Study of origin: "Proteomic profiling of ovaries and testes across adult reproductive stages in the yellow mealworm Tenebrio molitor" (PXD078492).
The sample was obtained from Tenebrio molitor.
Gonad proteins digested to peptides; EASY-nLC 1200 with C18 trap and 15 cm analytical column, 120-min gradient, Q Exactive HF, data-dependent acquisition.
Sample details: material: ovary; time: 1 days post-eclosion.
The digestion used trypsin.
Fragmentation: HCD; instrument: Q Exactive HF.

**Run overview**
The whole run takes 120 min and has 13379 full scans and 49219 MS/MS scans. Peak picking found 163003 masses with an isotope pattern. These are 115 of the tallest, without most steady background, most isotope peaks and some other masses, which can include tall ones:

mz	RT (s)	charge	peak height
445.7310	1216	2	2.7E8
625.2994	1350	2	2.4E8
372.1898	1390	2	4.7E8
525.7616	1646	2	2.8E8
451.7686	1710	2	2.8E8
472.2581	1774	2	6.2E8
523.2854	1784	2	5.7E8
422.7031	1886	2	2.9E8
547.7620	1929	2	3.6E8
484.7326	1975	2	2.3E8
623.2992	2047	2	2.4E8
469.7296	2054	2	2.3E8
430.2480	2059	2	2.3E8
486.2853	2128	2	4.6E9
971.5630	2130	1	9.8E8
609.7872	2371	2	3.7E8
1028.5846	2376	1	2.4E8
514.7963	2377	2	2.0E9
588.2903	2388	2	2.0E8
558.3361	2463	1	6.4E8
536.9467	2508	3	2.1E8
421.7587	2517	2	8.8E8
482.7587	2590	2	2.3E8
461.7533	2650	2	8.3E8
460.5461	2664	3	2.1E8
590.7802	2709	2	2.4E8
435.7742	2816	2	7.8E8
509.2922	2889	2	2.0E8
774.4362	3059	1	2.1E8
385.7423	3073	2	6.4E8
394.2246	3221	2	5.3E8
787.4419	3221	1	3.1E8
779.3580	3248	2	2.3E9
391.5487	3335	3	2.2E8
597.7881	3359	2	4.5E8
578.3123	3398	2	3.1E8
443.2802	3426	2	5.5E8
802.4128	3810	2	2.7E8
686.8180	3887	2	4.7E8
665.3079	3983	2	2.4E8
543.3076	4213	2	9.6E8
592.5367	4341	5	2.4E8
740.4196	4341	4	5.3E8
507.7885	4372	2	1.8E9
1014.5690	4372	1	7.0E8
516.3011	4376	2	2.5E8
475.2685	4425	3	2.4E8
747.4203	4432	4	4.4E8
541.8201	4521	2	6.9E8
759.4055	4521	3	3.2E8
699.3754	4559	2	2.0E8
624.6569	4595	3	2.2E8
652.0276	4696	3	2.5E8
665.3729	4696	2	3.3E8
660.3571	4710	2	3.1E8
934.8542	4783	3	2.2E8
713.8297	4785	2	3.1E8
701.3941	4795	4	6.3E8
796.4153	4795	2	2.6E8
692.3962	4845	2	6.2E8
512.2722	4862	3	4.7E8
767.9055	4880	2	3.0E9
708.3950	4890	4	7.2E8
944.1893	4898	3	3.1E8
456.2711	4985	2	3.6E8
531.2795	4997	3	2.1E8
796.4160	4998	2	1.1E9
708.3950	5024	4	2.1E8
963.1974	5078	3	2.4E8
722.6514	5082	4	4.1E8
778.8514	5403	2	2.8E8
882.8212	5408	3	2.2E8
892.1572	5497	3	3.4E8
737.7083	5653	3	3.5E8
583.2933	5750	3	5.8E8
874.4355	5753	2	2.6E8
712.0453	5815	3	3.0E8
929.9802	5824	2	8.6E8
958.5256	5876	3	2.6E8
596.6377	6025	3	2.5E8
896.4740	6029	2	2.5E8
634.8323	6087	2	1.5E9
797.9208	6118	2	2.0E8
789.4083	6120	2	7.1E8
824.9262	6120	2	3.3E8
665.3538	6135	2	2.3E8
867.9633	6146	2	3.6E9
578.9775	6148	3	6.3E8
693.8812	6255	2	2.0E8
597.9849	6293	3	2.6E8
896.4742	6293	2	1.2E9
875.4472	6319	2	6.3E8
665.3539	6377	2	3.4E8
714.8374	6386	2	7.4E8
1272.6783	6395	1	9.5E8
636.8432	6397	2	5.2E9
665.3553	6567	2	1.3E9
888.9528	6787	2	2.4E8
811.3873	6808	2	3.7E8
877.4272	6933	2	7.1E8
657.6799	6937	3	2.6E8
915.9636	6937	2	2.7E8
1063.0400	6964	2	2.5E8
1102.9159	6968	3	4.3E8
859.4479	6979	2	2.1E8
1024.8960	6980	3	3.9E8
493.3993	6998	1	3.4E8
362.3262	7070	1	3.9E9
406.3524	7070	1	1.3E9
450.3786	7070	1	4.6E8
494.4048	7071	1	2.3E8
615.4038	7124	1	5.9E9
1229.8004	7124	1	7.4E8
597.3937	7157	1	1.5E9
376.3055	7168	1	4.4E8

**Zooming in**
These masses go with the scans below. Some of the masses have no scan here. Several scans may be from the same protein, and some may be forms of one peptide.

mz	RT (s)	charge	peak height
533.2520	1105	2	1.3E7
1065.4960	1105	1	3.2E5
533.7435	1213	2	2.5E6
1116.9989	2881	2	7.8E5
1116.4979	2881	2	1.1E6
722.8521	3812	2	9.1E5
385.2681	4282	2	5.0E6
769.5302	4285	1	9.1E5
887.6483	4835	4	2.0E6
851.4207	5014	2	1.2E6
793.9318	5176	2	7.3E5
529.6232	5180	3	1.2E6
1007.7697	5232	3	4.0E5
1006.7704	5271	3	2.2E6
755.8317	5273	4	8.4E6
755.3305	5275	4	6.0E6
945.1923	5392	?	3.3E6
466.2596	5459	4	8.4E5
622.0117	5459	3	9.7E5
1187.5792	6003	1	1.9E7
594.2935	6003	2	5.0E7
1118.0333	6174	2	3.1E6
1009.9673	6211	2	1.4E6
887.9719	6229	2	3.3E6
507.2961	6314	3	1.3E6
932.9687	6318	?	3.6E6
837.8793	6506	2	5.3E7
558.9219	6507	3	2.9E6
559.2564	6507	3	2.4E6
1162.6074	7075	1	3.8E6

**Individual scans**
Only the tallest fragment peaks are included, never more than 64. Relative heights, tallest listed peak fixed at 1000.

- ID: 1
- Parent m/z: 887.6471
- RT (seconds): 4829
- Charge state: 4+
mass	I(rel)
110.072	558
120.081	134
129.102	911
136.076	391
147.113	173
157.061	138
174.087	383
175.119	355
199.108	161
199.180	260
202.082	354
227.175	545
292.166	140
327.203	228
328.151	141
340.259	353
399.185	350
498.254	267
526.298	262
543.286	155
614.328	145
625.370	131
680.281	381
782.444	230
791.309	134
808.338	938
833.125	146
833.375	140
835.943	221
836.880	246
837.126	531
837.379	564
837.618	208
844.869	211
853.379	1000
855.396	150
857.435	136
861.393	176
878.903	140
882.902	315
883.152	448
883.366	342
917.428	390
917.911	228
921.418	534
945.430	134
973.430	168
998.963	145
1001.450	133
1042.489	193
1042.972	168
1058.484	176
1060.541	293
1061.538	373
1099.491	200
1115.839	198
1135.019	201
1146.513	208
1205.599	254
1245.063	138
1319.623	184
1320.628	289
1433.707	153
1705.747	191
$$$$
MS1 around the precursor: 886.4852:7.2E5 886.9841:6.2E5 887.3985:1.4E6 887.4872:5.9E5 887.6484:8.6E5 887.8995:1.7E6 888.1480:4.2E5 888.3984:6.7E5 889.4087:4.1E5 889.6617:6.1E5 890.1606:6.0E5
Peptide matches:
1. NSPTKTDIC[Carbamidomethyl]EMANSYKPC[Carbamidomethyl]LYNHLQSSC[Carbamidomethyl]GNR via the M+2 peak 0.90
Protein: Uncharacterized protein (GEV33_000529, A0A8J6LKS9)
Assigned peaks: 175.119 = y1 +R | 680.281 = y6 | 808.338 = y7 +Q | 921.418 = y8 +L | 1058.484 = y9 +H | 1705.747 = y14 | 853.379 = y14(2+) | 917.428 = y15(2+) +K | 998.963 = y16(2+) +Y | 1042.489 = y17(2+) +S | 1099.491 = y18(2+) +N | 1135.019 = y19(2+) +A | 836.880 = y28(4+) | 202.082 = b2 +NS | 857.435 = b8 | 1146.513 = b10 +C[Carbamidomethyl]E | 791.309 = y7-17 | 844.869 = y14-17(2+) | 174.087 = a2 | 882.902 = parent-17(4+) | 199.108 = PT internal | 292.166 = YK internal | 327.203 = PTK internal | 110.072 = imm(H) | 136.076 = imm(Y) | 837.126 = y28(4+) iso1 | 837.379 = y28(4+) iso2 | 883.152 = parent-17(4+) iso1

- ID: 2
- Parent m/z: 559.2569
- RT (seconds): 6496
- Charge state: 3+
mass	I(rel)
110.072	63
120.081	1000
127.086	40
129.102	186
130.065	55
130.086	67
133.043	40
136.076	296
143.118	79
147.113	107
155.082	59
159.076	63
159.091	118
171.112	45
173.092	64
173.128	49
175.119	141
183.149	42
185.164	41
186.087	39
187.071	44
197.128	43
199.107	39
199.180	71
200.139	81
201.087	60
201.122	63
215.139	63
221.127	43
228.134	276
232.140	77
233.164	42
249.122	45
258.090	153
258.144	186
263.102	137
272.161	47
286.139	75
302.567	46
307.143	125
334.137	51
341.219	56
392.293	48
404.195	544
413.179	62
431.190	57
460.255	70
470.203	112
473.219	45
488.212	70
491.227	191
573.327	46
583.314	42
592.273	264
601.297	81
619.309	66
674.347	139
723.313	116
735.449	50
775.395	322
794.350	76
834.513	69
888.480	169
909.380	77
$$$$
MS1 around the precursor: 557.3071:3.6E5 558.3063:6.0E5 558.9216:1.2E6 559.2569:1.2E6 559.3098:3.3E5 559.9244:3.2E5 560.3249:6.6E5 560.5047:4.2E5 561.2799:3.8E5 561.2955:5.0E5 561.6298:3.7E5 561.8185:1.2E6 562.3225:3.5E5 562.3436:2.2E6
Peptide matches:
1. EAFTGLFDAMTSPC[Carbamidomethyl]K via the M+1 peak 0.99
Protein: Uncharacterized protein (GEV33_000529, A0A8J6LKS9)
Assigned peaks: 147.113 = y1 +K | 307.143 = y2 +C[Carbamidomethyl] | 404.195 = y3 +P | 491.227 = y4 +S | 592.273 = y5 +T | 723.313 = y6 +M | 794.350 = y7 +A | 909.380 = y8 +D | 201.087 = b2 +EA | 619.309 = b6 | 129.102 = y1-18 | 130.086 = y1-17 | 473.219 = y4-18 | 431.190 = b4-18 | 488.212 = b5-18 | 601.297 = b6-18 | 173.092 = a2 | 143.118 = GL-28 internal | 159.076 = TG internal | 171.112 = GL internal | 187.071 = DA internal | 221.127 = FT-28 internal | 249.122 = FT internal | 258.090 = PC[Carbamidomethyl] internal | 263.102 = FD internal | 272.161 = TGL internal | 286.139 = TSP internal | 334.137 = FDA internal | 120.081 = imm(F) | 133.043 = imm(C(cam))

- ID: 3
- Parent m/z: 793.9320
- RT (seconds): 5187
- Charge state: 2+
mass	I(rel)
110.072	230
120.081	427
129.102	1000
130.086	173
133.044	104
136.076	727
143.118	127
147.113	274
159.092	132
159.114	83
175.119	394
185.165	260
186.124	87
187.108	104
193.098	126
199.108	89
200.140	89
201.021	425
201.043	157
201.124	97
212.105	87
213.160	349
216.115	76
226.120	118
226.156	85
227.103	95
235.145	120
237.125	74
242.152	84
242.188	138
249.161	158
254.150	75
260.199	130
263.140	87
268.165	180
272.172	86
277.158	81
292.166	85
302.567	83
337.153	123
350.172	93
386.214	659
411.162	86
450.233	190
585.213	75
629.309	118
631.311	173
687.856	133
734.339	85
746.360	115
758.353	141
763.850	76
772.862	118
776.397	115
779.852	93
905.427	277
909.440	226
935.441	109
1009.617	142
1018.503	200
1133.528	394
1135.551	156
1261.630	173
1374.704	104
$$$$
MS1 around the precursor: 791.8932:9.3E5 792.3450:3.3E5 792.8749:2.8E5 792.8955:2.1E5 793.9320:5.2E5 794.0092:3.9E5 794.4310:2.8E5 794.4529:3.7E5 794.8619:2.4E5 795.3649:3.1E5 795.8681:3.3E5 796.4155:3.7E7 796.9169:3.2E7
Peptide matches:
1. LVIKDLFEQDPNR 0.99
Protein: Glucose-6-phosphate isomerase (GEV33_007964, A0A8J6HI63)
Assigned peaks: 175.119 = y1 +R | 386.214 = y3 +PN | 629.309 = y5 +QD | 758.353 = y6 +E | 905.427 = y7 +F | 1018.503 = y8 +L | 1133.528 = y9 +D | 1261.630 = y10 +K | 631.311 = y10(2+) | 1374.704 = y11 +I | 687.856 = y11(2+) | 213.160 = b2 +LV | 185.165 = a2 | 120.081 = imm(F)

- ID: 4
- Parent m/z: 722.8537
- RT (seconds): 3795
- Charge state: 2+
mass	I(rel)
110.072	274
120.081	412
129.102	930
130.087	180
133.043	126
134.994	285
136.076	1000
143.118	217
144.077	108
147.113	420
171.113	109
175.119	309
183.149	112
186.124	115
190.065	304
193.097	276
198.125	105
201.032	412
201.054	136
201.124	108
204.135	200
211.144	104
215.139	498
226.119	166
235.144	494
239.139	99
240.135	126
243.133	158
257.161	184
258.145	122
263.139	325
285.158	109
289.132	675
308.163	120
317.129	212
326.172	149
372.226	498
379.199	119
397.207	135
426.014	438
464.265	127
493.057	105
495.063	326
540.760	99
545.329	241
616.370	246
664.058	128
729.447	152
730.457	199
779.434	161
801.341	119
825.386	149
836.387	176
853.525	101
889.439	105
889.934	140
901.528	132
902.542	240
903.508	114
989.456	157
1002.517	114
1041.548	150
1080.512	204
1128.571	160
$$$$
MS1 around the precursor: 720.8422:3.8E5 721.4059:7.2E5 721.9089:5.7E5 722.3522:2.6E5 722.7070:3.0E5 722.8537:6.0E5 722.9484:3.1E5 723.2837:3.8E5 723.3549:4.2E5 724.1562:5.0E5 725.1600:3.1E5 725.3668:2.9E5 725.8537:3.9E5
Peptide matches:
1. [Carbamidomethyl]-C[Carbamidomethyl]VAEHFVNLNGK 0.30
2. none of these 0.70
Protein: Uncharacterized protein (GEV33_009715, A0A8J6HEH3), if the peptide is right
Assigned peaks: 147.113 = y1 +K | 204.135 = y2 +G | 1128.571 = y10 | 317.129 = b2 +[Carbamidomethyl]-C[Carbamidomethyl]V | 801.341 = b6 | 129.102 = y1-18 | 130.087 = y1-17 | 186.124 = y2-18 | 190.065 = a1 | 289.132 = a2 | 285.158 = LNG internal | 110.072 = imm(H) | 120.081 = imm(F) | 133.043 = imm(C(cam))

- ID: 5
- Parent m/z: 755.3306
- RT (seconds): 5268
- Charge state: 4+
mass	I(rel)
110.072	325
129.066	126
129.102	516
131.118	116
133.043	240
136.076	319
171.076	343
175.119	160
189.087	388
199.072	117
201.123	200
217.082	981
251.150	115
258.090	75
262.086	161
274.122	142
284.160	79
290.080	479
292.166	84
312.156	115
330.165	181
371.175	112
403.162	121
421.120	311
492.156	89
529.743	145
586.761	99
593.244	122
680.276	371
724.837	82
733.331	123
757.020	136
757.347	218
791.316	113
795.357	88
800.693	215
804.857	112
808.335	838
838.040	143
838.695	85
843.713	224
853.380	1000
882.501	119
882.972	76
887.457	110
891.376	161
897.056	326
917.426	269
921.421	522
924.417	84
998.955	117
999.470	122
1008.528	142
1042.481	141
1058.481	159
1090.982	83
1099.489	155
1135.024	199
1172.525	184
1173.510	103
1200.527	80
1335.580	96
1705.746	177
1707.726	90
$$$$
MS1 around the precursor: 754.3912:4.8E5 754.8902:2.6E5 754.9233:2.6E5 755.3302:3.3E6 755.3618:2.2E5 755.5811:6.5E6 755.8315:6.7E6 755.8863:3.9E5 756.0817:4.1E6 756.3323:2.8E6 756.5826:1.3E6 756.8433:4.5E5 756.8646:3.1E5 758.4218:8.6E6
Peptide matches:
1. TDIC[Carbamidomethyl]EMANSYKPC[Carbamidomethyl]LYNHLQSSC[Carbamidomethyl]GNR 0.99
Protein: Uncharacterized protein (GEV33_000529, A0A8J6LKS9)
Assigned peaks: 175.119 = y1 +R | 593.244 = y5 | 680.276 = y6 +S | 808.335 = y7 +Q | 921.421 = y8 +L | 1058.481 = y9 +H | 529.743 = y9(2+) | 1172.525 = y10 +N | 586.761 = y10(2+) | 1335.580 = y11 +Y | 724.837 = y12(2+) +L | 804.857 = y13(2+) +C[Carbamidomethyl] | 1705.746 = y14 +P | 853.380 = y14(2+) | 917.426 = y15(2+) +K | 998.955 = y16(2+) +Y | 1042.481 = y17(2+) +S | 1099.489 = y18(2+) +N | 733.331 = y18(3+) | 1135.024 = y19(2+) +A | 757.020 = y19(3+) | 1200.527 = y20(2+) +M | 800.693 = y20(3+) | 843.713 = y21(3+) +E | 897.056 = y22(3+) +C[Carbamidomethyl] | 217.082 = b2 +TD | 330.165 = b3 +I | 791.316 = y7-17 | 1090.982 = y18-17(2+) | 199.072 = b2-18 | 312.156 = b3-18 | 189.087 = a2 | 251.150 = HL internal | 258.090 = PC[Carbamidomethyl] internal | 262.086 = C[Carbamidomethyl]E-28 internal | 274.122 = IC[Carbamidomethyl] internal | 290.080 = C[Carbamidomethyl]E internal | 292.166 = YK internal | 371.175 = PC[Carbamidomethyl]L internal | 403.162 = IC[Carbamidomethyl]E internal | 421.120 = C[Carbamidomethyl]EM internal | 492.156 = C[Carbamidomethyl]EMA internal | 110.072 = imm(H) | 133.043 = imm(C(cam)) | 136.076 = imm(Y)

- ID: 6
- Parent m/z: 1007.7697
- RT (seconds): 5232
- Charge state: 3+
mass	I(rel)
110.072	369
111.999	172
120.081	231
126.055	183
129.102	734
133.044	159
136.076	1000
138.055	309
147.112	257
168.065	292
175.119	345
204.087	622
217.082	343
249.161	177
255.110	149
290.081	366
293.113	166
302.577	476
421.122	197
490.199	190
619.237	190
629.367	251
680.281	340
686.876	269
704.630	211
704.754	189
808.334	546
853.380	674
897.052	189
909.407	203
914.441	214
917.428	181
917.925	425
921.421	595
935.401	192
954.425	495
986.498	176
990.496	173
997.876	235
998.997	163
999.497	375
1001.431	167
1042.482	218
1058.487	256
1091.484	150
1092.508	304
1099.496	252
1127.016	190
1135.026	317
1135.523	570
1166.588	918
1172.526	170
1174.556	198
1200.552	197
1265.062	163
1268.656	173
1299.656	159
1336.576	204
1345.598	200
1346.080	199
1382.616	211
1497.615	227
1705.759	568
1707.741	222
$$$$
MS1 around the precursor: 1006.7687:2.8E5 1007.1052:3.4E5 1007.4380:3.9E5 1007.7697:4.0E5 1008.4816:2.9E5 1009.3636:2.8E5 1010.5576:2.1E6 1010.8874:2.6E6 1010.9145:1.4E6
Peptide matches:
1. TDIC[Carbamidomethyl]EMANSYKPC[Carbamidomethyl]LYNHLQSSC[Carbamidomethyl]GNR via the M+3 peak 0.98
Protein: Uncharacterized protein (GEV33_000529, A0A8J6LKS9)
Assigned peaks: 175.119 = y1 +R | 680.281 = y6 | 808.334 = y7 +Q | 921.421 = y8 +L | 1058.487 = y9 +H | 1172.526 = y10 +N | 1705.759 = y14 | 853.380 = y14(2+) | 917.428 = y15(2+) +K | 1042.482 = y17(2+) +SY | 1099.496 = y18(2+) +N | 1135.026 = y19(2+) +A | 1200.552 = y20(2+) +M | 1265.062 = y21(2+) +E | 897.052 = y22(3+) +C[Carbamidomethyl] | 217.082 = b2 +TD | 490.199 = b4 +IC[Carbamidomethyl] | 619.237 = b5 +E | 1336.576 = y22-17(2+) | 421.122 = C[Carbamidomethyl]EM internal | 110.072 = imm(H) | 133.044 = imm(C(cam)) | 136.076 = imm(Y) | 917.925 = y15(2+) iso1 | 1135.523 = y19(2+) iso1

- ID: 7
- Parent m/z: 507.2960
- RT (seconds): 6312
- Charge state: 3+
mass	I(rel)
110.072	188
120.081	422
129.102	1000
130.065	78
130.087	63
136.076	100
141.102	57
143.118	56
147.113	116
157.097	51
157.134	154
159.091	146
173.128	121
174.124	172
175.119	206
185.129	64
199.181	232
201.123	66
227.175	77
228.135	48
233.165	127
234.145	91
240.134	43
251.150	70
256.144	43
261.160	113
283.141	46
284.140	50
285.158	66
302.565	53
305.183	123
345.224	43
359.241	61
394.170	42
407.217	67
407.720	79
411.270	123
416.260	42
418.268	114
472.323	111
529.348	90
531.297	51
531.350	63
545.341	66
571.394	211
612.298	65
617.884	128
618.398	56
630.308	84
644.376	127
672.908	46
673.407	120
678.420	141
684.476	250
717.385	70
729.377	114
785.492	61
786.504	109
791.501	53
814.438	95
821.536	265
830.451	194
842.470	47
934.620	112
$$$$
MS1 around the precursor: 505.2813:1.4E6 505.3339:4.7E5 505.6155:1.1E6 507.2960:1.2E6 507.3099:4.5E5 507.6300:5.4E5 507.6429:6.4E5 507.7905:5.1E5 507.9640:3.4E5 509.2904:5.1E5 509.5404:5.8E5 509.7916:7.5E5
Peptide matches:
1. KVDAESVLFIIASK 0.99
Protein: Glucose-6-phosphate isomerase (GEV33_007964, A0A8J6HI63)
Assigned peaks: 147.113 = y1 +K | 234.145 = y2 +S | 305.183 = y3 +A | 418.268 = y4 +I | 531.350 = y5 +I | 678.420 = y6 +F | 791.501 = y7 +L | 630.308 = b6 | 729.377 = b7 +V | 842.470 = b8 +L | 129.102 = y1-18 | 130.087 = y1-17 | 201.123 = y4-17(2+) | 612.298 = b6-18 | 120.081 = imm(F)

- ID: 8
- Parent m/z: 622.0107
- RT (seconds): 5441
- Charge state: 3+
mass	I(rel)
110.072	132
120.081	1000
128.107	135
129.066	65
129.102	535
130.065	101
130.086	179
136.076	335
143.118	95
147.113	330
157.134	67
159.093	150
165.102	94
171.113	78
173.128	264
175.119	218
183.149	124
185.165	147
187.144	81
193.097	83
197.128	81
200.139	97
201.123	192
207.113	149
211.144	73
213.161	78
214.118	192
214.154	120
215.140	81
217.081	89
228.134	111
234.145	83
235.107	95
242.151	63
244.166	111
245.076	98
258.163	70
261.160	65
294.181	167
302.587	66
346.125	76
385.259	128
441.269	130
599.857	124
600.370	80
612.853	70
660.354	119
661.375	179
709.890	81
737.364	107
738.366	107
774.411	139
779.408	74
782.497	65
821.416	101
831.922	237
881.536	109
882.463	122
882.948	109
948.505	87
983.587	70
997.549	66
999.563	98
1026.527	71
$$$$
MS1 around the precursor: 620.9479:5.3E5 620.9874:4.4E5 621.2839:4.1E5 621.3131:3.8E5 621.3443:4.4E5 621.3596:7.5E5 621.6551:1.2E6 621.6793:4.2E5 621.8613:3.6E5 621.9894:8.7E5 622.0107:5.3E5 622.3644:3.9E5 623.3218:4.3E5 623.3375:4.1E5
Peptide matches:
1. LVIKDLFEQDPNRFK via the M+2 peak 0.50
2. LTENYFVAFIKRSFK via the M+1 peak 0.10
3. none of these 0.40
Another sequence also explains some of the peaks.
Protein: Glucose-6-phosphate isomerase (GEV33_007964, A0A8J6HI63), if the peptide is right
Assigned peaks under the best match: 147.113 = y1 +K | 294.181 = y2 +F | 661.375 = y5 +PNR | 213.161 = b2 +LV | 129.102 = y1-18 | 130.086 = y1-17 | 185.165 = a2 | 120.081 = imm(F)

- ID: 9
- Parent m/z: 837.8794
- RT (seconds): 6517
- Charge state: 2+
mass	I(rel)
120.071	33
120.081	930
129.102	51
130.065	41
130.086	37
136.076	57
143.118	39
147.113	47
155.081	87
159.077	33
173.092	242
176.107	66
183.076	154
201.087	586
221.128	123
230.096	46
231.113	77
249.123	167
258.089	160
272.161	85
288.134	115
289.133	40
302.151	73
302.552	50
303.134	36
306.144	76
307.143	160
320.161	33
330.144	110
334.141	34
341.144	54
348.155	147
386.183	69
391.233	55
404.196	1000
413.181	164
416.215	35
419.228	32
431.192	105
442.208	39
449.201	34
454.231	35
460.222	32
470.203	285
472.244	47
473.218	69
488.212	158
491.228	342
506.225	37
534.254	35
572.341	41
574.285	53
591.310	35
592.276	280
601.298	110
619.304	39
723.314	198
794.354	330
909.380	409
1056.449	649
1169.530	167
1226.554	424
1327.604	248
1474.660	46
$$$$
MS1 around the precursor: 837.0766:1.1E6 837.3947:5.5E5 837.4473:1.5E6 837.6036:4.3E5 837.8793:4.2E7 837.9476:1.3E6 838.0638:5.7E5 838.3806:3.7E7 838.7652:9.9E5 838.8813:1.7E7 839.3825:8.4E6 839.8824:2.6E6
Peptide matches:
1. EAFTGLFDAMTSPC[Carbamidomethyl]K 0.99
Protein: Uncharacterized protein (GEV33_000529, A0A8J6LKS9)
Assigned peaks: 147.113 = y1 +K | 307.143 = y2 +C[Carbamidomethyl] | 404.196 = y3 +P | 491.228 = y4 +S | 592.276 = y5 +T | 723.314 = y6 +M | 794.354 = y7 +A | 909.380 = y8 +D | 1056.449 = y9 +F | 1169.530 = y10 +L | 1226.554 = y11 +G | 1327.604 = y12 +T | 1474.660 = y13 +F | 201.087 = b2 +EA | 348.155 = b3 +F | 449.201 = b4 +T | 506.225 = b5 +G | 619.304 = b6 +L | 129.102 = y1-18 | 130.086 = y1-17 | 289.133 = y2-18 | 386.183 = y3-18 | 473.218 = y4-18 | 183.076 = b2-18 | 330.144 = b3-18 | 431.192 = b4-18 | 488.212 = b5-18 | 601.298 = b6-18 | 173.092 = a2 | 320.161 = a3 | 591.310 = a6 | 159.077 = TG internal | 221.128 = FT-28 internal | 230.096 = PC[Carbamidomethyl]-28 internal | 231.113 = FT-18 internal | 249.123 = FT internal | 258.089 = PC[Carbamidomethyl] internal | 272.161 = TGL internal | 288.134 = FTG-18 internal | 306.144 = FTG internal | 334.141 = FDA internal | 419.228 = FTGL internal | 120.081 = imm(F)

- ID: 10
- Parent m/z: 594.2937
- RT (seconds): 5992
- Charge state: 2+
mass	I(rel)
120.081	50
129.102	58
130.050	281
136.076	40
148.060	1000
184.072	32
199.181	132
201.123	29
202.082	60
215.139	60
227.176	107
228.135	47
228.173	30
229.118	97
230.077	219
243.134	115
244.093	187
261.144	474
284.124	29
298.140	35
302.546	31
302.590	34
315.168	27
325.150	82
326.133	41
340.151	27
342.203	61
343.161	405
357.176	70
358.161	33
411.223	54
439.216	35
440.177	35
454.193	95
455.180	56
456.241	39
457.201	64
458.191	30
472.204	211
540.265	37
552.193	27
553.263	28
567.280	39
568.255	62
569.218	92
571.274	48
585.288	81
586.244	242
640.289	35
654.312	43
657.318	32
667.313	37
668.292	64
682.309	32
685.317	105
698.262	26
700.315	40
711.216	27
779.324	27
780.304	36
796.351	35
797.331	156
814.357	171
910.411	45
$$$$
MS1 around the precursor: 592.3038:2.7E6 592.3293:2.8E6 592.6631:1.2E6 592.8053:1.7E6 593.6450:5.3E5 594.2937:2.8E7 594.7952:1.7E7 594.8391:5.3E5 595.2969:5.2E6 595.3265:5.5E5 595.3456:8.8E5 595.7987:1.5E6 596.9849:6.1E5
Peptide matches:
1. NDINEVELLE 0.99
Protein: Uncharacterized protein (GEV33_000529, A0A8J6LKS9)
Assigned peaks: 148.060 = y1 +E | 261.144 = y2 +L | 230.077 = b2 +ND | 343.161 = b3 +I | 457.201 = b4 +N | 586.244 = b5 +E | 685.317 = b6 +V | 814.357 = b7 +E | 130.050 = y1-18 | 243.134 = y2-18 | 325.150 = b3-18 | 326.133 = b3-17 | 440.177 = b4-17 | 569.218 = b5-17 | 668.292 = b6-17 | 796.351 = b7-18 | 797.331 = b7-17 | 910.411 = b8-17 | 202.082 = a2 | 315.168 = a3 | 657.318 = a6 | 585.288 = parent-18(2+) | 199.181 = LL-28 internal | 201.123 = DI-28 internal | 227.176 = LL internal | 228.135 = IN internal | 229.118 = DI internal | 244.093 = NE internal | 340.151 = EVE-18 internal | 342.203 = VEL internal | 357.176 = INE internal | 358.161 = EVE internal | 472.204 = DINE internal

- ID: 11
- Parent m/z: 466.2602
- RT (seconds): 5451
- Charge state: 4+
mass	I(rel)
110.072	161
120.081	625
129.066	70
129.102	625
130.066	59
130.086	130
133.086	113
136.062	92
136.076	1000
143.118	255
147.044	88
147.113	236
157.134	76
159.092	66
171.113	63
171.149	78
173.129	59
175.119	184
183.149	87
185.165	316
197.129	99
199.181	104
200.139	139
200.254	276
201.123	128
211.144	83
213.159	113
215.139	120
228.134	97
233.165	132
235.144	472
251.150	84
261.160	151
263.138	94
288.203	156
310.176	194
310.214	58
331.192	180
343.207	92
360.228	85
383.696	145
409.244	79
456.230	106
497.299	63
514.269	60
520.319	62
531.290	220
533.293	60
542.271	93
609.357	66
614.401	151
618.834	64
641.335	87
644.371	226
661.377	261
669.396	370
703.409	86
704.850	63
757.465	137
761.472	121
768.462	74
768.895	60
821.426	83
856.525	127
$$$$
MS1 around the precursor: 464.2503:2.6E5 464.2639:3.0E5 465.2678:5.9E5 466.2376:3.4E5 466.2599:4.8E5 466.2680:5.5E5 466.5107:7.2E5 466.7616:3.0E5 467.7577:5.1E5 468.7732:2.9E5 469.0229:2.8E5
Compared with scan 3, the neutral mass is about 275.16 Da heavier. Shared peaks include that scan's b2. Moved by the same mass, divided by the ion's charge: scan 3's y3 to 661.377 (y5 here), y10(2+) to 768.895 (y12(2+) here).
Peptide matches:
1. LVIKDLFEQDPNRFK 0.90
Protein: Glucose-6-phosphate isomerase (GEV33_007964, A0A8J6HI63)
Assigned peaks: 147.113 = y1 +K | 661.377 = y5 | 331.192 = y5(2+) | 704.850 = y11(2+) | 768.895 = y12(2+) +K | 213.159 = b2 +LV | 129.102 = y1-18 | 130.086 = y1-17 | 641.335 = b11-17(2+) | 185.165 = a2 | 120.081 = imm(F)

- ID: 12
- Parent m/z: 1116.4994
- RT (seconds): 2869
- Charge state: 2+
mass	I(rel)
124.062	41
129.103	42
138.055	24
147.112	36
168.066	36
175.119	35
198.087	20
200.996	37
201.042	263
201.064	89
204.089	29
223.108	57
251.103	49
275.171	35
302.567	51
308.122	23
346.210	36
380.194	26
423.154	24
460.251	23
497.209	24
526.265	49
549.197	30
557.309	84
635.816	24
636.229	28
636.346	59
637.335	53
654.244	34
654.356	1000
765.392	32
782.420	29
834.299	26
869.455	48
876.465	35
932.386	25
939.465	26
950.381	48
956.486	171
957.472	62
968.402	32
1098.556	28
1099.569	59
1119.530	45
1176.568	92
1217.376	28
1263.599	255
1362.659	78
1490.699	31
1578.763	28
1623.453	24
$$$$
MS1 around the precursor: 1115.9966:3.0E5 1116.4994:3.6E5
Peptide matches:
1. SYGSDGSSQVSGYSSQPPNAGAK via the M+1 peak 0.99
Protein: Uncharacterized protein (GEV33_009715, A0A8J6HEH3)
Assigned peaks: 147.112 = y1 +K | 275.171 = y3 +GA | 346.210 = y4 +A | 460.251 = y5 +N | 557.309 = y6 +P | 654.356 = y7 +P | 782.420 = y8 +Q | 869.455 = y9 +S | 956.486 = y10 +S | 1119.530 = y11 +Y | 1176.568 = y12 +G | 1263.599 = y13 +S | 1362.659 = y14 +V | 1490.699 = y15 +Q | 251.103 = b2 +SY | 308.122 = b3 +G | 654.244 = b7 | 968.402 = b10 +SQV | 129.103 = y1-18 | 637.335 = y7-17 | 765.392 = y8-17 | 939.465 = y10-17 | 549.197 = b6-18 | 636.229 = b7-18 | 950.381 = b10-18 | 223.108 = a2 | 380.194 = PPNA internal | 423.154 = YGSD internal

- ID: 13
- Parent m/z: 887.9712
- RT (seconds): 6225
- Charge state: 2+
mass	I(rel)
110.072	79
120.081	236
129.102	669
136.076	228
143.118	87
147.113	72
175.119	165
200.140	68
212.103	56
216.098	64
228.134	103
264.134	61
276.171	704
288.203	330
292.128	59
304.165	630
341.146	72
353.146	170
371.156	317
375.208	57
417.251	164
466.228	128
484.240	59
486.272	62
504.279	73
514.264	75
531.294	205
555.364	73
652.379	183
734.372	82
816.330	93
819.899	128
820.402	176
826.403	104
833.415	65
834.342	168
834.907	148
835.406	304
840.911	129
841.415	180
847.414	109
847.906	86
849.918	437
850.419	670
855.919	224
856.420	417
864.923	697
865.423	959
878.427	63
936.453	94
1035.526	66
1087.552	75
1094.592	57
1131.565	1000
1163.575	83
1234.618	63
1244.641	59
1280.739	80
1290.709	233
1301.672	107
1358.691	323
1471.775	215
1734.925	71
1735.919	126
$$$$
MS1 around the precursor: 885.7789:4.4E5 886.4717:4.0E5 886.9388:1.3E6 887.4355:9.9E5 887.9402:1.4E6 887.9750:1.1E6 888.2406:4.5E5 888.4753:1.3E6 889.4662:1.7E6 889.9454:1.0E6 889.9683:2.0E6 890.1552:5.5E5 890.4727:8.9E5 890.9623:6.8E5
Peptide matches:
1. [Carbamidomethyl]-VFLGGLPSNVTETDLR 0.60
2. none of these 0.40
Protein: Uncharacterized protein (GEV33_009715, A0A8J6HEH3), if the peptide is right
Assigned peaks: 175.119 = y1 +R | 288.203 = y2 +L | 504.279 = y4 +TD | 734.372 = y6 +TE | 1131.565 = y10 | 1244.641 = y11 +L | 1301.672 = y12 +G | 1358.691 = y13 +G | 1471.775 = y14 +L | 304.165 = b2 +[Carbamidomethyl]-VF | 417.251 = b3 +L | 531.294 = b5 +GG | 486.272 = y4-18 | 129.102 = a1 | 276.171 = a2 | 228.134 = LGG internal | 120.081 = imm(F)

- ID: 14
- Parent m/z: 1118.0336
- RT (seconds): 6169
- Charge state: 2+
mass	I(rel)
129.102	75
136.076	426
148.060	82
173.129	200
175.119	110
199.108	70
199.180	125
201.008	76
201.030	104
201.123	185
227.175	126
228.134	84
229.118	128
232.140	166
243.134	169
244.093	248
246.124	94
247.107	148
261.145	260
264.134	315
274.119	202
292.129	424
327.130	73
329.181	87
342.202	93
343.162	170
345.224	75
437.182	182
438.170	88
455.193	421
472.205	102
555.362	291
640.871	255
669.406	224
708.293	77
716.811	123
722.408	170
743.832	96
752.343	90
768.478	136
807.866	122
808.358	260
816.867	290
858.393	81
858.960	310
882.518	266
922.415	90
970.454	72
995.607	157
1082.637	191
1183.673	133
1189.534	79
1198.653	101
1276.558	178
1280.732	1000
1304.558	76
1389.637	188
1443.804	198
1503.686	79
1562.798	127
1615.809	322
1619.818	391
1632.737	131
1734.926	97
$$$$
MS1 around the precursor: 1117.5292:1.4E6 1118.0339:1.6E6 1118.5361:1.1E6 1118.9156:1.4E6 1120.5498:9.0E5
Peptide matches:
1. TVQDNGFERNDINEVELLE via the M+1 peak 0.99
Protein: Uncharacterized protein (GEV33_000529, A0A8J6LKS9)
Assigned peaks: 148.060 = y1 +E | 261.145 = y2 +L | 201.123 = b2 +TV | 329.181 = b3 +Q | 1276.558 = b11 | 1389.637 = b12 +I | 1503.686 = b13 +N | 752.343 = b13(2+) | 1632.737 = b14 +E | 816.867 = b14(2+) | 243.134 = y2-18 | 743.832 = b13-17(2+) | 807.866 = b14-18(2+) | 808.358 = b14-17(2+) | 922.415 = b16-17(2+) | 173.129 = a2 | 342.202 = VEL internal | 343.162 = VQD internal | 472.205 = DINE internal

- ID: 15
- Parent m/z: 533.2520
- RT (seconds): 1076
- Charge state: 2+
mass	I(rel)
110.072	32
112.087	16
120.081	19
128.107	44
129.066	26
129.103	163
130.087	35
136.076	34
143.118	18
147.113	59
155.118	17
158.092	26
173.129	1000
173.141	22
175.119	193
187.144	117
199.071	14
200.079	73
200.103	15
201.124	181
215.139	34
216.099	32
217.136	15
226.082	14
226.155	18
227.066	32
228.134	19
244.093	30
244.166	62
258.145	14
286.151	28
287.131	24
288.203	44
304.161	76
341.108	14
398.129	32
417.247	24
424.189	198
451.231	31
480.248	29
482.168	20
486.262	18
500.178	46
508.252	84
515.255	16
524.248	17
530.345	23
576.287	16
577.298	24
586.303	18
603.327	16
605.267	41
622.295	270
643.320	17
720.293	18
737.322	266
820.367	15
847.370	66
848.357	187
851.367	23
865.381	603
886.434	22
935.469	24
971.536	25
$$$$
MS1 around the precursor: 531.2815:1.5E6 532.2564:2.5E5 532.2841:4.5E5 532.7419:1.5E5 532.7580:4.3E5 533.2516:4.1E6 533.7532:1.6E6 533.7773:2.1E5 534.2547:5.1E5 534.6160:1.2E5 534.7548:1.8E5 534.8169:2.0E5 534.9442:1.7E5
Peptide matches:
1. TVQDNGFER 0.99
Protein: Uncharacterized protein (GEV33_000529, A0A8J6LKS9)
Assigned peaks: 175.119 = y1 +R | 304.161 = y2 +E | 451.231 = y3 +F | 508.252 = y4 +G | 622.295 = y5 +N | 737.322 = y6 +D | 865.381 = y7 +Q | 201.124 = b2 +TV | 158.092 = y1-17 | 286.151 = y2-18 | 605.267 = y5-17 | 720.293 = y6-17 | 847.370 = y7-18 | 848.357 = y7-17 | 424.189 = y7-18(2+) | 173.129 = a2 | 524.248 = parent-18(2+) | 216.099 = QD-28 internal | 228.134 = VQ internal | 244.093 = QD internal | 112.087 = imm(R-17) | 120.081 = imm(F)

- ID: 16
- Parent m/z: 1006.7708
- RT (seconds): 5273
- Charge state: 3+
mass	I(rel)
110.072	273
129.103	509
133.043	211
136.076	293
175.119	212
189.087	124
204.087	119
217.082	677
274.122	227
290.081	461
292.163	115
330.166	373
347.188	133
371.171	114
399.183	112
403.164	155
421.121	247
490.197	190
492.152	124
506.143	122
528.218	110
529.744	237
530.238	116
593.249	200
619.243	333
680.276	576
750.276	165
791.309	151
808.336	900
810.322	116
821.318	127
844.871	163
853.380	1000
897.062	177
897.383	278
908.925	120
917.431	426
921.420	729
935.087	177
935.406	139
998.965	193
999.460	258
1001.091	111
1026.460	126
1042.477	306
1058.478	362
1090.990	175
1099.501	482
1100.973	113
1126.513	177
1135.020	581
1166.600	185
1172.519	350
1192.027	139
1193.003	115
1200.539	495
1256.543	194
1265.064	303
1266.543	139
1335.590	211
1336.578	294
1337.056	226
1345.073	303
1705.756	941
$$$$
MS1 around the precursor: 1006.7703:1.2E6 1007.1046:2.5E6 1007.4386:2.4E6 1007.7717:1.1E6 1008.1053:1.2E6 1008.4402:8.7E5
The same neutral mass as scan 5, in a different charge state and at about the same time. Shared peaks include scan 5's y14, y14(2+), y15(2+), y16(2+), y17(2+), y18(2+), y19(2+) and y20(2+).
Peptide matches:
1. TDIC[Carbamidomethyl]EMANSYKPC[Carbamidomethyl]LYNHLQSSC[Carbamidomethyl]GNR 0.99
Protein: Uncharacterized protein (GEV33_000529, A0A8J6LKS9)
Assigned peaks: 175.119 = y1 +R | 593.249 = y5 | 680.276 = y6 +S | 808.336 = y7 +Q | 921.420 = y8 +L | 1058.478 = y9 +H | 529.744 = y9(2+) | 1172.519 = y10 +N | 1335.590 = y11 +Y | 1705.756 = y14 +PC[Carbamidomethyl]L | 853.380 = y14(2+) | 917.431 = y15(2+) +K | 998.965 = y16(2+) +Y | 1042.477 = y17(2+) +S | 1099.501 = y18(2+) +N | 1135.020 = y19(2+) +A | 1200.539 = y20(2+) +M | 1265.064 = y21(2+) +E | 1345.073 = y22(2+) +C[Carbamidomethyl] | 217.082 = b2 +TD | 330.166 = b3 +I | 490.197 = b4 +C[Carbamidomethyl] | 619.243 = b5 +E | 750.276 = b6 +M | 821.318 = b7 +A | 1337.056 = b22(2+) | 791.309 = y7-17 | 844.871 = y14-17(2+) | 908.925 = y15-17(2+) | 1090.990 = y18-17(2+) | 1126.513 = y19-17(2+) | 1192.027 = y20-17(2+) | 1256.543 = y21-17(2+) | 1336.578 = y22-17(2+) | 189.087 = a2 | 1001.091 = parent-17(3+) | 274.122 = IC[Carbamidomethyl] internal | 290.081 = C[Carbamidomethyl]E internal | 403.164 = IC[Carbamidomethyl]E internal | 421.121 = C[Carbamidomethyl]EM internal | 110.072 = imm(H) | 133.043 = imm(C(cam)) | 136.076 = imm(Y) | 999.460 = y16(2+) iso1

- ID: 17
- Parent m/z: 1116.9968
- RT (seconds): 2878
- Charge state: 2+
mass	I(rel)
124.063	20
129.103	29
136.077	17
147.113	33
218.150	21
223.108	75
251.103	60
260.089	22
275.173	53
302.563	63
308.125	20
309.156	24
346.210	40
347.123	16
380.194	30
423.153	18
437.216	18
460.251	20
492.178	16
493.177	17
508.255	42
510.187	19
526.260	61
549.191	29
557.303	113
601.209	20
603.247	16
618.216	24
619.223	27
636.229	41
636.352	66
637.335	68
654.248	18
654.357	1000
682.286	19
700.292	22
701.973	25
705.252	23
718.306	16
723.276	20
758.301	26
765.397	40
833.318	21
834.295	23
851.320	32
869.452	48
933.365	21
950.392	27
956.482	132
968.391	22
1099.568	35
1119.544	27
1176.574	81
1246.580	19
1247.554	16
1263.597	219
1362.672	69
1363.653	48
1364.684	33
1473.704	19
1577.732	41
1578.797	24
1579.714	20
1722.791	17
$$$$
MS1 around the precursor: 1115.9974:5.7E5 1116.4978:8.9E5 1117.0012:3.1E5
Peptide matches:
1. SYGSDGSSQVSGYSSQPPNAGAK via the M+2 peak 0.99
Protein: Uncharacterized protein (GEV33_009715, A0A8J6HEH3)
Assigned peaks: 147.113 = y1 +K | 218.150 = y2 +A | 275.173 = y3 +G | 346.210 = y4 +A | 460.251 = y5 +N | 557.303 = y6 +P | 654.357 = y7 +P | 869.452 = y9 +SQ | 956.482 = y10 +S | 1119.544 = y11 +Y | 1176.574 = y12 +G | 1263.597 = y13 +S | 1362.672 = y14 +V | 1577.732 = y16 +SQ | 251.103 = b2 +SY | 308.125 = b3 +G | 510.187 = b5 +SD | 654.248 = b7 +GS | 968.391 = b10 +SQV | 129.103 = y1-18 | 637.335 = y7-17 | 765.397 = y8-17 | 1246.580 = y13-17 | 1473.704 = y15-17 | 492.178 = b5-18 | 549.191 = b6-18 | 636.229 = b7-18 | 851.320 = b9-18 | 950.392 = b10-18 | 223.108 = a2 | 260.089 = GSD internal | 309.156 = PPN internal | 347.123 = SDGS internal | 380.194 = PPNA internal | 423.153 = YGSD internal | 437.216 = QPPN internal | 508.255 = PPNAGA internal | 136.077 = imm(Y)

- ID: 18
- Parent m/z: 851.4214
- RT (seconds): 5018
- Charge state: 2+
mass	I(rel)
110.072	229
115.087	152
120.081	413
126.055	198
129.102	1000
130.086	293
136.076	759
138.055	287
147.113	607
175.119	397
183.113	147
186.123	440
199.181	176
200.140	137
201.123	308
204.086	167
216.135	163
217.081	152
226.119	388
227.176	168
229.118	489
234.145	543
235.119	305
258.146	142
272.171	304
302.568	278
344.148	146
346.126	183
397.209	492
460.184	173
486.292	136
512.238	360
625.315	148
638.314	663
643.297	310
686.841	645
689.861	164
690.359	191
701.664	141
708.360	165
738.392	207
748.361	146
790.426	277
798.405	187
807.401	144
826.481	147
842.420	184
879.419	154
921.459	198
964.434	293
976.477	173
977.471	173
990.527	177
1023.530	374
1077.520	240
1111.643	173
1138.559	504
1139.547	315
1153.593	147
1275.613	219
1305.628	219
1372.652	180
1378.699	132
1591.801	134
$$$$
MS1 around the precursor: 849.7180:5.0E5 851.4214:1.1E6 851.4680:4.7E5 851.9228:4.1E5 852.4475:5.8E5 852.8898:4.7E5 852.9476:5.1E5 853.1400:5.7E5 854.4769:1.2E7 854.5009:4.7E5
Peptide matches:
1. LDTPHDGDILLDYSK 0.99
Protein: Glucose-6-phosphate isomerase (GEV33_007964, A0A8J6HI63)
Assigned peaks: 147.113 = y1 +K | 234.145 = y2 +S | 397.209 = y3 +Y | 512.238 = y4 +D | 625.315 = y5 +L | 738.392 = y6 +L | 1023.530 = y9 +GDI | 1138.559 = y10 +D | 1275.613 = y11 +H | 638.314 = y11(2+) | 1372.652 = y12 +P | 686.841 = y12(2+) | 229.118 = b2 +LD | 964.434 = b9 | 1077.520 = b10 +L | 1305.628 = b12 +LD | 129.102 = y1-18 | 130.086 = y1-17 | 216.135 = y2-18 | 201.123 = a2 | 842.420 = parent-18(2+) | 199.181 = IL-28 internal | 217.081 = DT internal | 227.176 = IL internal | 235.119 = PH internal | 110.072 = imm(H) | 136.076 = imm(Y)

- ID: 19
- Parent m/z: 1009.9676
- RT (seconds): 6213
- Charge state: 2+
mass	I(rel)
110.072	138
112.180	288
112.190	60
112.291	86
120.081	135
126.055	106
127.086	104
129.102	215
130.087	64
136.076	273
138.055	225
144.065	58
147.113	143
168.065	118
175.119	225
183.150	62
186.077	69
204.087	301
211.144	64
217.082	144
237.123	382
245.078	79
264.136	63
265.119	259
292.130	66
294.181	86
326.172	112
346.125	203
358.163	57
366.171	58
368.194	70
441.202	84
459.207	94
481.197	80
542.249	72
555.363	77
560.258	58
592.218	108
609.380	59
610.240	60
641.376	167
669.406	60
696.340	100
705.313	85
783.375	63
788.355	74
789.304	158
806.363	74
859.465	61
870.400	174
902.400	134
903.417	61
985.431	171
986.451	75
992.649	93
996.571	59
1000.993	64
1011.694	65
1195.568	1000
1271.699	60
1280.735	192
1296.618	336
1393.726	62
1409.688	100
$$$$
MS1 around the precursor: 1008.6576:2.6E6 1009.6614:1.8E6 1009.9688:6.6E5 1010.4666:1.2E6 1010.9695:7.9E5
Peptide matches:
1. TYTDELTPIDSSC[Carbamidomethyl]EIFK 0.99
Protein: NADH dehydrogenase [ubiquinone] iron-sulfur protein 3, mitochondrial (GEV33_013984, A0A8J6L5V3)
Assigned peaks: 147.113 = y1 +K | 294.181 = y2 +F | 696.340 = y5 +C[Carbamidomethyl]EI | 783.375 = y6 +S | 870.400 = y7 +S | 985.431 = y8 +D | 1195.568 = y10 +PI | 1296.618 = y11 +T | 1409.688 = y12 +L | 265.119 = b2 +TY | 366.171 = b3 +T | 481.197 = b4 +D | 610.240 = b5 +E | 129.102 = y1-18 | 130.087 = y1-17 | 592.218 = b5-18 | 705.313 = b6-18 | 806.363 = b7-18 | 903.417 = b8-18 | 237.123 = a2 | 183.150 = PI-28 internal | 211.144 = PI internal | 217.082 = TD internal | 245.078 = DE internal | 326.172 = PID internal | 346.125 = TDE internal | 358.163 = DEL internal | 459.207 = TDEL internal | 120.081 = imm(F) | 136.076 = imm(Y)

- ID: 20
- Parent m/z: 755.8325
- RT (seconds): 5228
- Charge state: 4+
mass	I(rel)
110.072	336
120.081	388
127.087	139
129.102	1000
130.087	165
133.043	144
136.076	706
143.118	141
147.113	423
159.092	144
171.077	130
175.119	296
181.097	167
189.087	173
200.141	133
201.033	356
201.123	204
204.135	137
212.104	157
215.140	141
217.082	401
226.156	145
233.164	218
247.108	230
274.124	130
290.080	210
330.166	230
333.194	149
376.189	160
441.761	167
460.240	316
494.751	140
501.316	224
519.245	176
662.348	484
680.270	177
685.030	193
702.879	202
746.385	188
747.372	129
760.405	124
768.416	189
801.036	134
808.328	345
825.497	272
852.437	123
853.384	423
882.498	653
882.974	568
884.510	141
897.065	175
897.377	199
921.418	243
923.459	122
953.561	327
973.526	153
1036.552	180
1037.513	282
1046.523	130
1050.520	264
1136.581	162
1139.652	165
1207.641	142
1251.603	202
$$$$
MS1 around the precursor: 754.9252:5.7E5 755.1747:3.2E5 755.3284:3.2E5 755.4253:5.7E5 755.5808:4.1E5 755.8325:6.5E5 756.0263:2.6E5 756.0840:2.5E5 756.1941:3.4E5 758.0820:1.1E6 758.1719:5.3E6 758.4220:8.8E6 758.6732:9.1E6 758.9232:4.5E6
Peptide matches:
1. TDIC[Carbamidomethyl]EMANSYKPC[Carbamidomethyl]LYNHLQSSC[Carbamidomethyl]GNR via the M+2 peak 0.90
Protein: Uncharacterized protein (GEV33_000529, A0A8J6LKS9)
Assigned peaks: 175.119 = y1 +R | 680.270 = y6 | 808.328 = y7 +Q | 921.418 = y8 +L | 853.384 = y14(2+) | 897.065 = y22(3+) | 217.082 = b2 +TD | 330.166 = b3 +I | 189.087 = a2 | 110.072 = imm(H) | 133.043 = imm(C(cam)) | 136.076 = imm(Y)

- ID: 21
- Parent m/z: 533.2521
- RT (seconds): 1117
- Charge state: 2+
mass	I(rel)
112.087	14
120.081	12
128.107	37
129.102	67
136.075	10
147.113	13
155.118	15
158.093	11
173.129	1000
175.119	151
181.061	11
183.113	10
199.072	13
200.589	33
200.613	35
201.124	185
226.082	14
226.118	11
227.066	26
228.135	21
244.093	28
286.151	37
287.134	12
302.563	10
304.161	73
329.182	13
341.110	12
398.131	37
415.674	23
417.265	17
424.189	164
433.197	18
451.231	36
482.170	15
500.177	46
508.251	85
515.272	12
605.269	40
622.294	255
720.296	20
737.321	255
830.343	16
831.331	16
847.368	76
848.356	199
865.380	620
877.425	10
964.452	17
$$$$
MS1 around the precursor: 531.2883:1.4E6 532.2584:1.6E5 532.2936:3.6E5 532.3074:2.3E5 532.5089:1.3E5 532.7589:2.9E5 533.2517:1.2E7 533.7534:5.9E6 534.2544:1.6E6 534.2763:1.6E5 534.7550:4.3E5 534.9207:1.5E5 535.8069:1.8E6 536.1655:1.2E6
The same precursor as scan 15. Recurring here: that scan's b2, y1, y2, y3, y4, y5, y6 and y7.
Peptide matches:
1. TVQDNGFER 0.99
Protein: Uncharacterized protein (GEV33_000529, A0A8J6LKS9)
Assigned peaks: 175.119 = y1 +R | 304.161 = y2 +E | 451.231 = y3 +F | 508.251 = y4 +G | 622.294 = y5 +N | 737.321 = y6 +D | 865.380 = y7 +Q | 433.197 = y7(2+) | 964.452 = y8 +V | 201.124 = b2 +TV | 329.182 = b3 +Q | 158.093 = y1-17 | 286.151 = y2-18 | 287.134 = y2-17 | 605.269 = y5-17 | 720.296 = y6-17 | 847.368 = y7-18 | 848.356 = y7-17 | 424.189 = y7-18(2+) | 183.113 = b2-18 | 173.129 = a2 | 228.135 = VQ internal | 244.093 = QD internal | 112.087 = imm(R-17) | 120.081 = imm(F)

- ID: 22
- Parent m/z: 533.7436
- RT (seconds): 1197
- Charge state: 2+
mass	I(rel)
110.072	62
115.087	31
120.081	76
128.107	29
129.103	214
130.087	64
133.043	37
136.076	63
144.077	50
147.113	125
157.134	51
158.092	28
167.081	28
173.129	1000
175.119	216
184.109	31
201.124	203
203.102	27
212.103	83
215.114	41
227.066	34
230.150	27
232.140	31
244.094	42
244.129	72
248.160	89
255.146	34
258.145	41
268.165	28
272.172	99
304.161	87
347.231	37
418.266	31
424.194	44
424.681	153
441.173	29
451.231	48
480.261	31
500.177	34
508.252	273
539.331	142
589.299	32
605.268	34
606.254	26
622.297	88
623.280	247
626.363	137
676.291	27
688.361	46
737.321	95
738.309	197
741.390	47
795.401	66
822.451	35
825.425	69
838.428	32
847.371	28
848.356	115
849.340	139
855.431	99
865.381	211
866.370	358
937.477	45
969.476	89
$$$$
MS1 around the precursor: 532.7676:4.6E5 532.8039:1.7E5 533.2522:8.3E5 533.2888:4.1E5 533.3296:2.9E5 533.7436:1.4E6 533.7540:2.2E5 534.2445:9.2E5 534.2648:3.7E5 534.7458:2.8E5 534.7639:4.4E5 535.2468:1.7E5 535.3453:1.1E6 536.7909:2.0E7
Against scan 21, this peptide measures about 0.98 Da heavier. The peaks in common include scan 21's b2, y1, y2, y3 and y4. Shifted by that mass: scan 21's y5 to 623.280, y6 to 738.309, y7 to 866.370.
Peptide matches:
1. TVQDN[Deamidated]GFER 0.99
Protein: Uncharacterized protein (GEV33_000529, A0A8J6LKS9)
Assigned peaks: 175.119 = y1 +R | 304.161 = y2 +E | 451.231 = y3 +F | 508.252 = y4 +G | 623.280 = y5 +N[Deamidated] | 738.309 = y6 +D | 866.370 = y7 +Q | 201.124 = b2 +TV | 158.092 = y1-17 | 605.268 = y5-18 | 606.254 = y5-17 | 848.356 = y7-18 | 849.340 = y7-17 | 424.681 = y7-18(2+) | 173.129 = a2 | 244.094 = QD internal | 120.081 = imm(F)

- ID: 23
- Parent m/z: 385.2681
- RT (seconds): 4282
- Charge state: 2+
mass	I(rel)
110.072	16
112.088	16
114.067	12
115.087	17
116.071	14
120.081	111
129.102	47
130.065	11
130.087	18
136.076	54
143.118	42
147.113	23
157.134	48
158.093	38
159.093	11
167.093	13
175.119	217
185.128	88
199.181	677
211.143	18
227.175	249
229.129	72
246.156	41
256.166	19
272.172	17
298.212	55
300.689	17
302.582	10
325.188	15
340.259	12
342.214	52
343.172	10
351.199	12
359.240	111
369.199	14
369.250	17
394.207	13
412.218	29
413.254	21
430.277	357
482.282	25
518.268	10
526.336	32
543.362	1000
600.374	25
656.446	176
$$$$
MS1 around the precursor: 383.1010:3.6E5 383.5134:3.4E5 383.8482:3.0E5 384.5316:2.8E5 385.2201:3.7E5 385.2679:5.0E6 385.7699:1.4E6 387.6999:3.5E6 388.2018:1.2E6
Peptide matches:
1. LLLALAR 0.99
Protein: Glucose-6-phosphate isomerase (GEV33_007964, A0A8J6HI63)
Assigned peaks: 175.119 = y1 +R | 246.156 = y2 +A | 359.240 = y3 +L | 430.277 = y4 +A | 543.362 = y5 +L | 656.446 = y6 +L | 227.175 = b2 +LL | 340.259 = b3 +L | 158.093 = y1-17 | 229.129 = y2-17 | 342.214 = y3-17 | 413.254 = y4-17 | 526.336 = y5-17 | 199.181 = a2 | 157.134 = LA-28 internal | 185.128 = LA internal | 256.166 = ALA internal | 298.212 = LLA internal | 369.250 = LALA internal | 112.088 = imm(R-17)

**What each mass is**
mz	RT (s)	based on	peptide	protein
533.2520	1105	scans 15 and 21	TVQDNGFER	Uncharacterized protein (A0A8J6LKS9)
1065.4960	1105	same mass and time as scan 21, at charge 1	TVQDNGFER	Uncharacterized protein (A0A8J6LKS9)
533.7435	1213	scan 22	TVQDN[Deamidated]GFER	Uncharacterized protein (A0A8J6LKS9)
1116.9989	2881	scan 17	SYGSDGSSQVSGYSSQPPNAGAK via the M+2 peak	Uncharacterized protein (A0A8J6HEH3)
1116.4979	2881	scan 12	SYGSDGSSQVSGYSSQPPNAGAK via the M+1 peak	Uncharacterized protein (A0A8J6HEH3)
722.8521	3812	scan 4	[Carbamidomethyl]-C[Carbamidomethyl]VAEHFVNLNGK (only a guess)	Uncharacterized protein (A0A8J6HEH3), if the peptide is right
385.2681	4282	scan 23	LLLALAR	Glucose-6-phosphate isomerase (A0A8J6HI63)
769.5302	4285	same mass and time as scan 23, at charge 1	LLLALAR	Glucose-6-phosphate isomerase (A0A8J6HI63)
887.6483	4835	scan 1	NSPTKTDIC[Carbamidomethyl]EMANSYKPC[Carbamidomethyl]LYNHLQSSC[Carbamidomethyl]GNR via the M+2 peak	Uncharacterized protein (A0A8J6LKS9)
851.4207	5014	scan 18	LDTPHDGDILLDYSK	Glucose-6-phosphate isomerase (A0A8J6HI63)
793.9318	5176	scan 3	LVIKDLFEQDPNR	Glucose-6-phosphate isomerase (A0A8J6HI63)
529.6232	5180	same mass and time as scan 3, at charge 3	LVIKDLFEQDPNR	Glucose-6-phosphate isomerase (A0A8J6HI63)
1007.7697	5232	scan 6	TDIC[Carbamidomethyl]EMANSYKPC[Carbamidomethyl]LYNHLQSSC[Carbamidomethyl]GNR via the M+3 peak	Uncharacterized protein (A0A8J6LKS9)
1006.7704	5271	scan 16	TDIC[Carbamidomethyl]EMANSYKPC[Carbamidomethyl]LYNHLQSSC[Carbamidomethyl]GNR	Uncharacterized protein (A0A8J6LKS9)
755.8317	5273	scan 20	TDIC[Carbamidomethyl]EMANSYKPC[Carbamidomethyl]LYNHLQSSC[Carbamidomethyl]GNR via the M+2 peak	Uncharacterized protein (A0A8J6LKS9)
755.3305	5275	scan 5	TDIC[Carbamidomethyl]EMANSYKPC[Carbamidomethyl]LYNHLQSSC[Carbamidomethyl]GNR	Uncharacterized protein (A0A8J6LKS9)
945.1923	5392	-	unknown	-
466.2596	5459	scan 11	LVIKDLFEQDPNRFK	Glucose-6-phosphate isomerase (A0A8J6HI63)
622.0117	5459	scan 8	LVIKDLFEQDPNRFK via the M+2 peak (uncertain)	Glucose-6-phosphate isomerase (A0A8J6HI63), if the peptide is right
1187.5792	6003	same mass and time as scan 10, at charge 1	NDINEVELLE	Uncharacterized protein (A0A8J6LKS9)
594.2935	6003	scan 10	NDINEVELLE	Uncharacterized protein (A0A8J6LKS9)
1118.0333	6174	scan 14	TVQDNGFERNDINEVELLE via the M+1 peak	Uncharacterized protein (A0A8J6LKS9)
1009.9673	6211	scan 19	TYTDELTPIDSSC[Carbamidomethyl]EIFK	NADH dehydrogenase [ubiquinone] iron-sulfur protein 3, mitochondrial (A0A8J6L5V3)
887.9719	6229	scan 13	[Carbamidomethyl]-VFLGGLPSNVTETDLR (uncertain)	Uncharacterized protein (A0A8J6HEH3), if the peptide is right
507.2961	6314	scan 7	KVDAESVLFIIASK	Glucose-6-phosphate isomerase (A0A8J6HI63)
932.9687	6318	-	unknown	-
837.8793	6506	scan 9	EAFTGLFDAMTSPC[Carbamidomethyl]K	Uncharacterized protein (A0A8J6LKS9)
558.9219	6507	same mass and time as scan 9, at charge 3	EAFTGLFDAMTSPC[Carbamidomethyl]K	Uncharacterized protein (A0A8J6LKS9)
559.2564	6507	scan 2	EAFTGLFDAMTSPC[Carbamidomethyl]K via the M+1 peak	Uncharacterized protein (A0A8J6LKS9)
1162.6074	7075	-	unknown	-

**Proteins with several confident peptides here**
- Scans 1, 2, 5, 6, 9, 10, 14, 15, 16, 20, 21 and 22: 6 peptides of Uncharacterized protein (GEV33_000529, A0A8J6LKS9). These scans cover residues 27-56 and 60-93 of its 93 residues.
- Scans 3, 7, 11, 18 and 23: 5 peptides of Glucose-6-phosphate isomerase (GEV33_007964, A0A8J6HI63). These scans cover residues 77-91, 97-111, 121-127 and 251-264 of its 397 residues. Scan 8 may belong here too.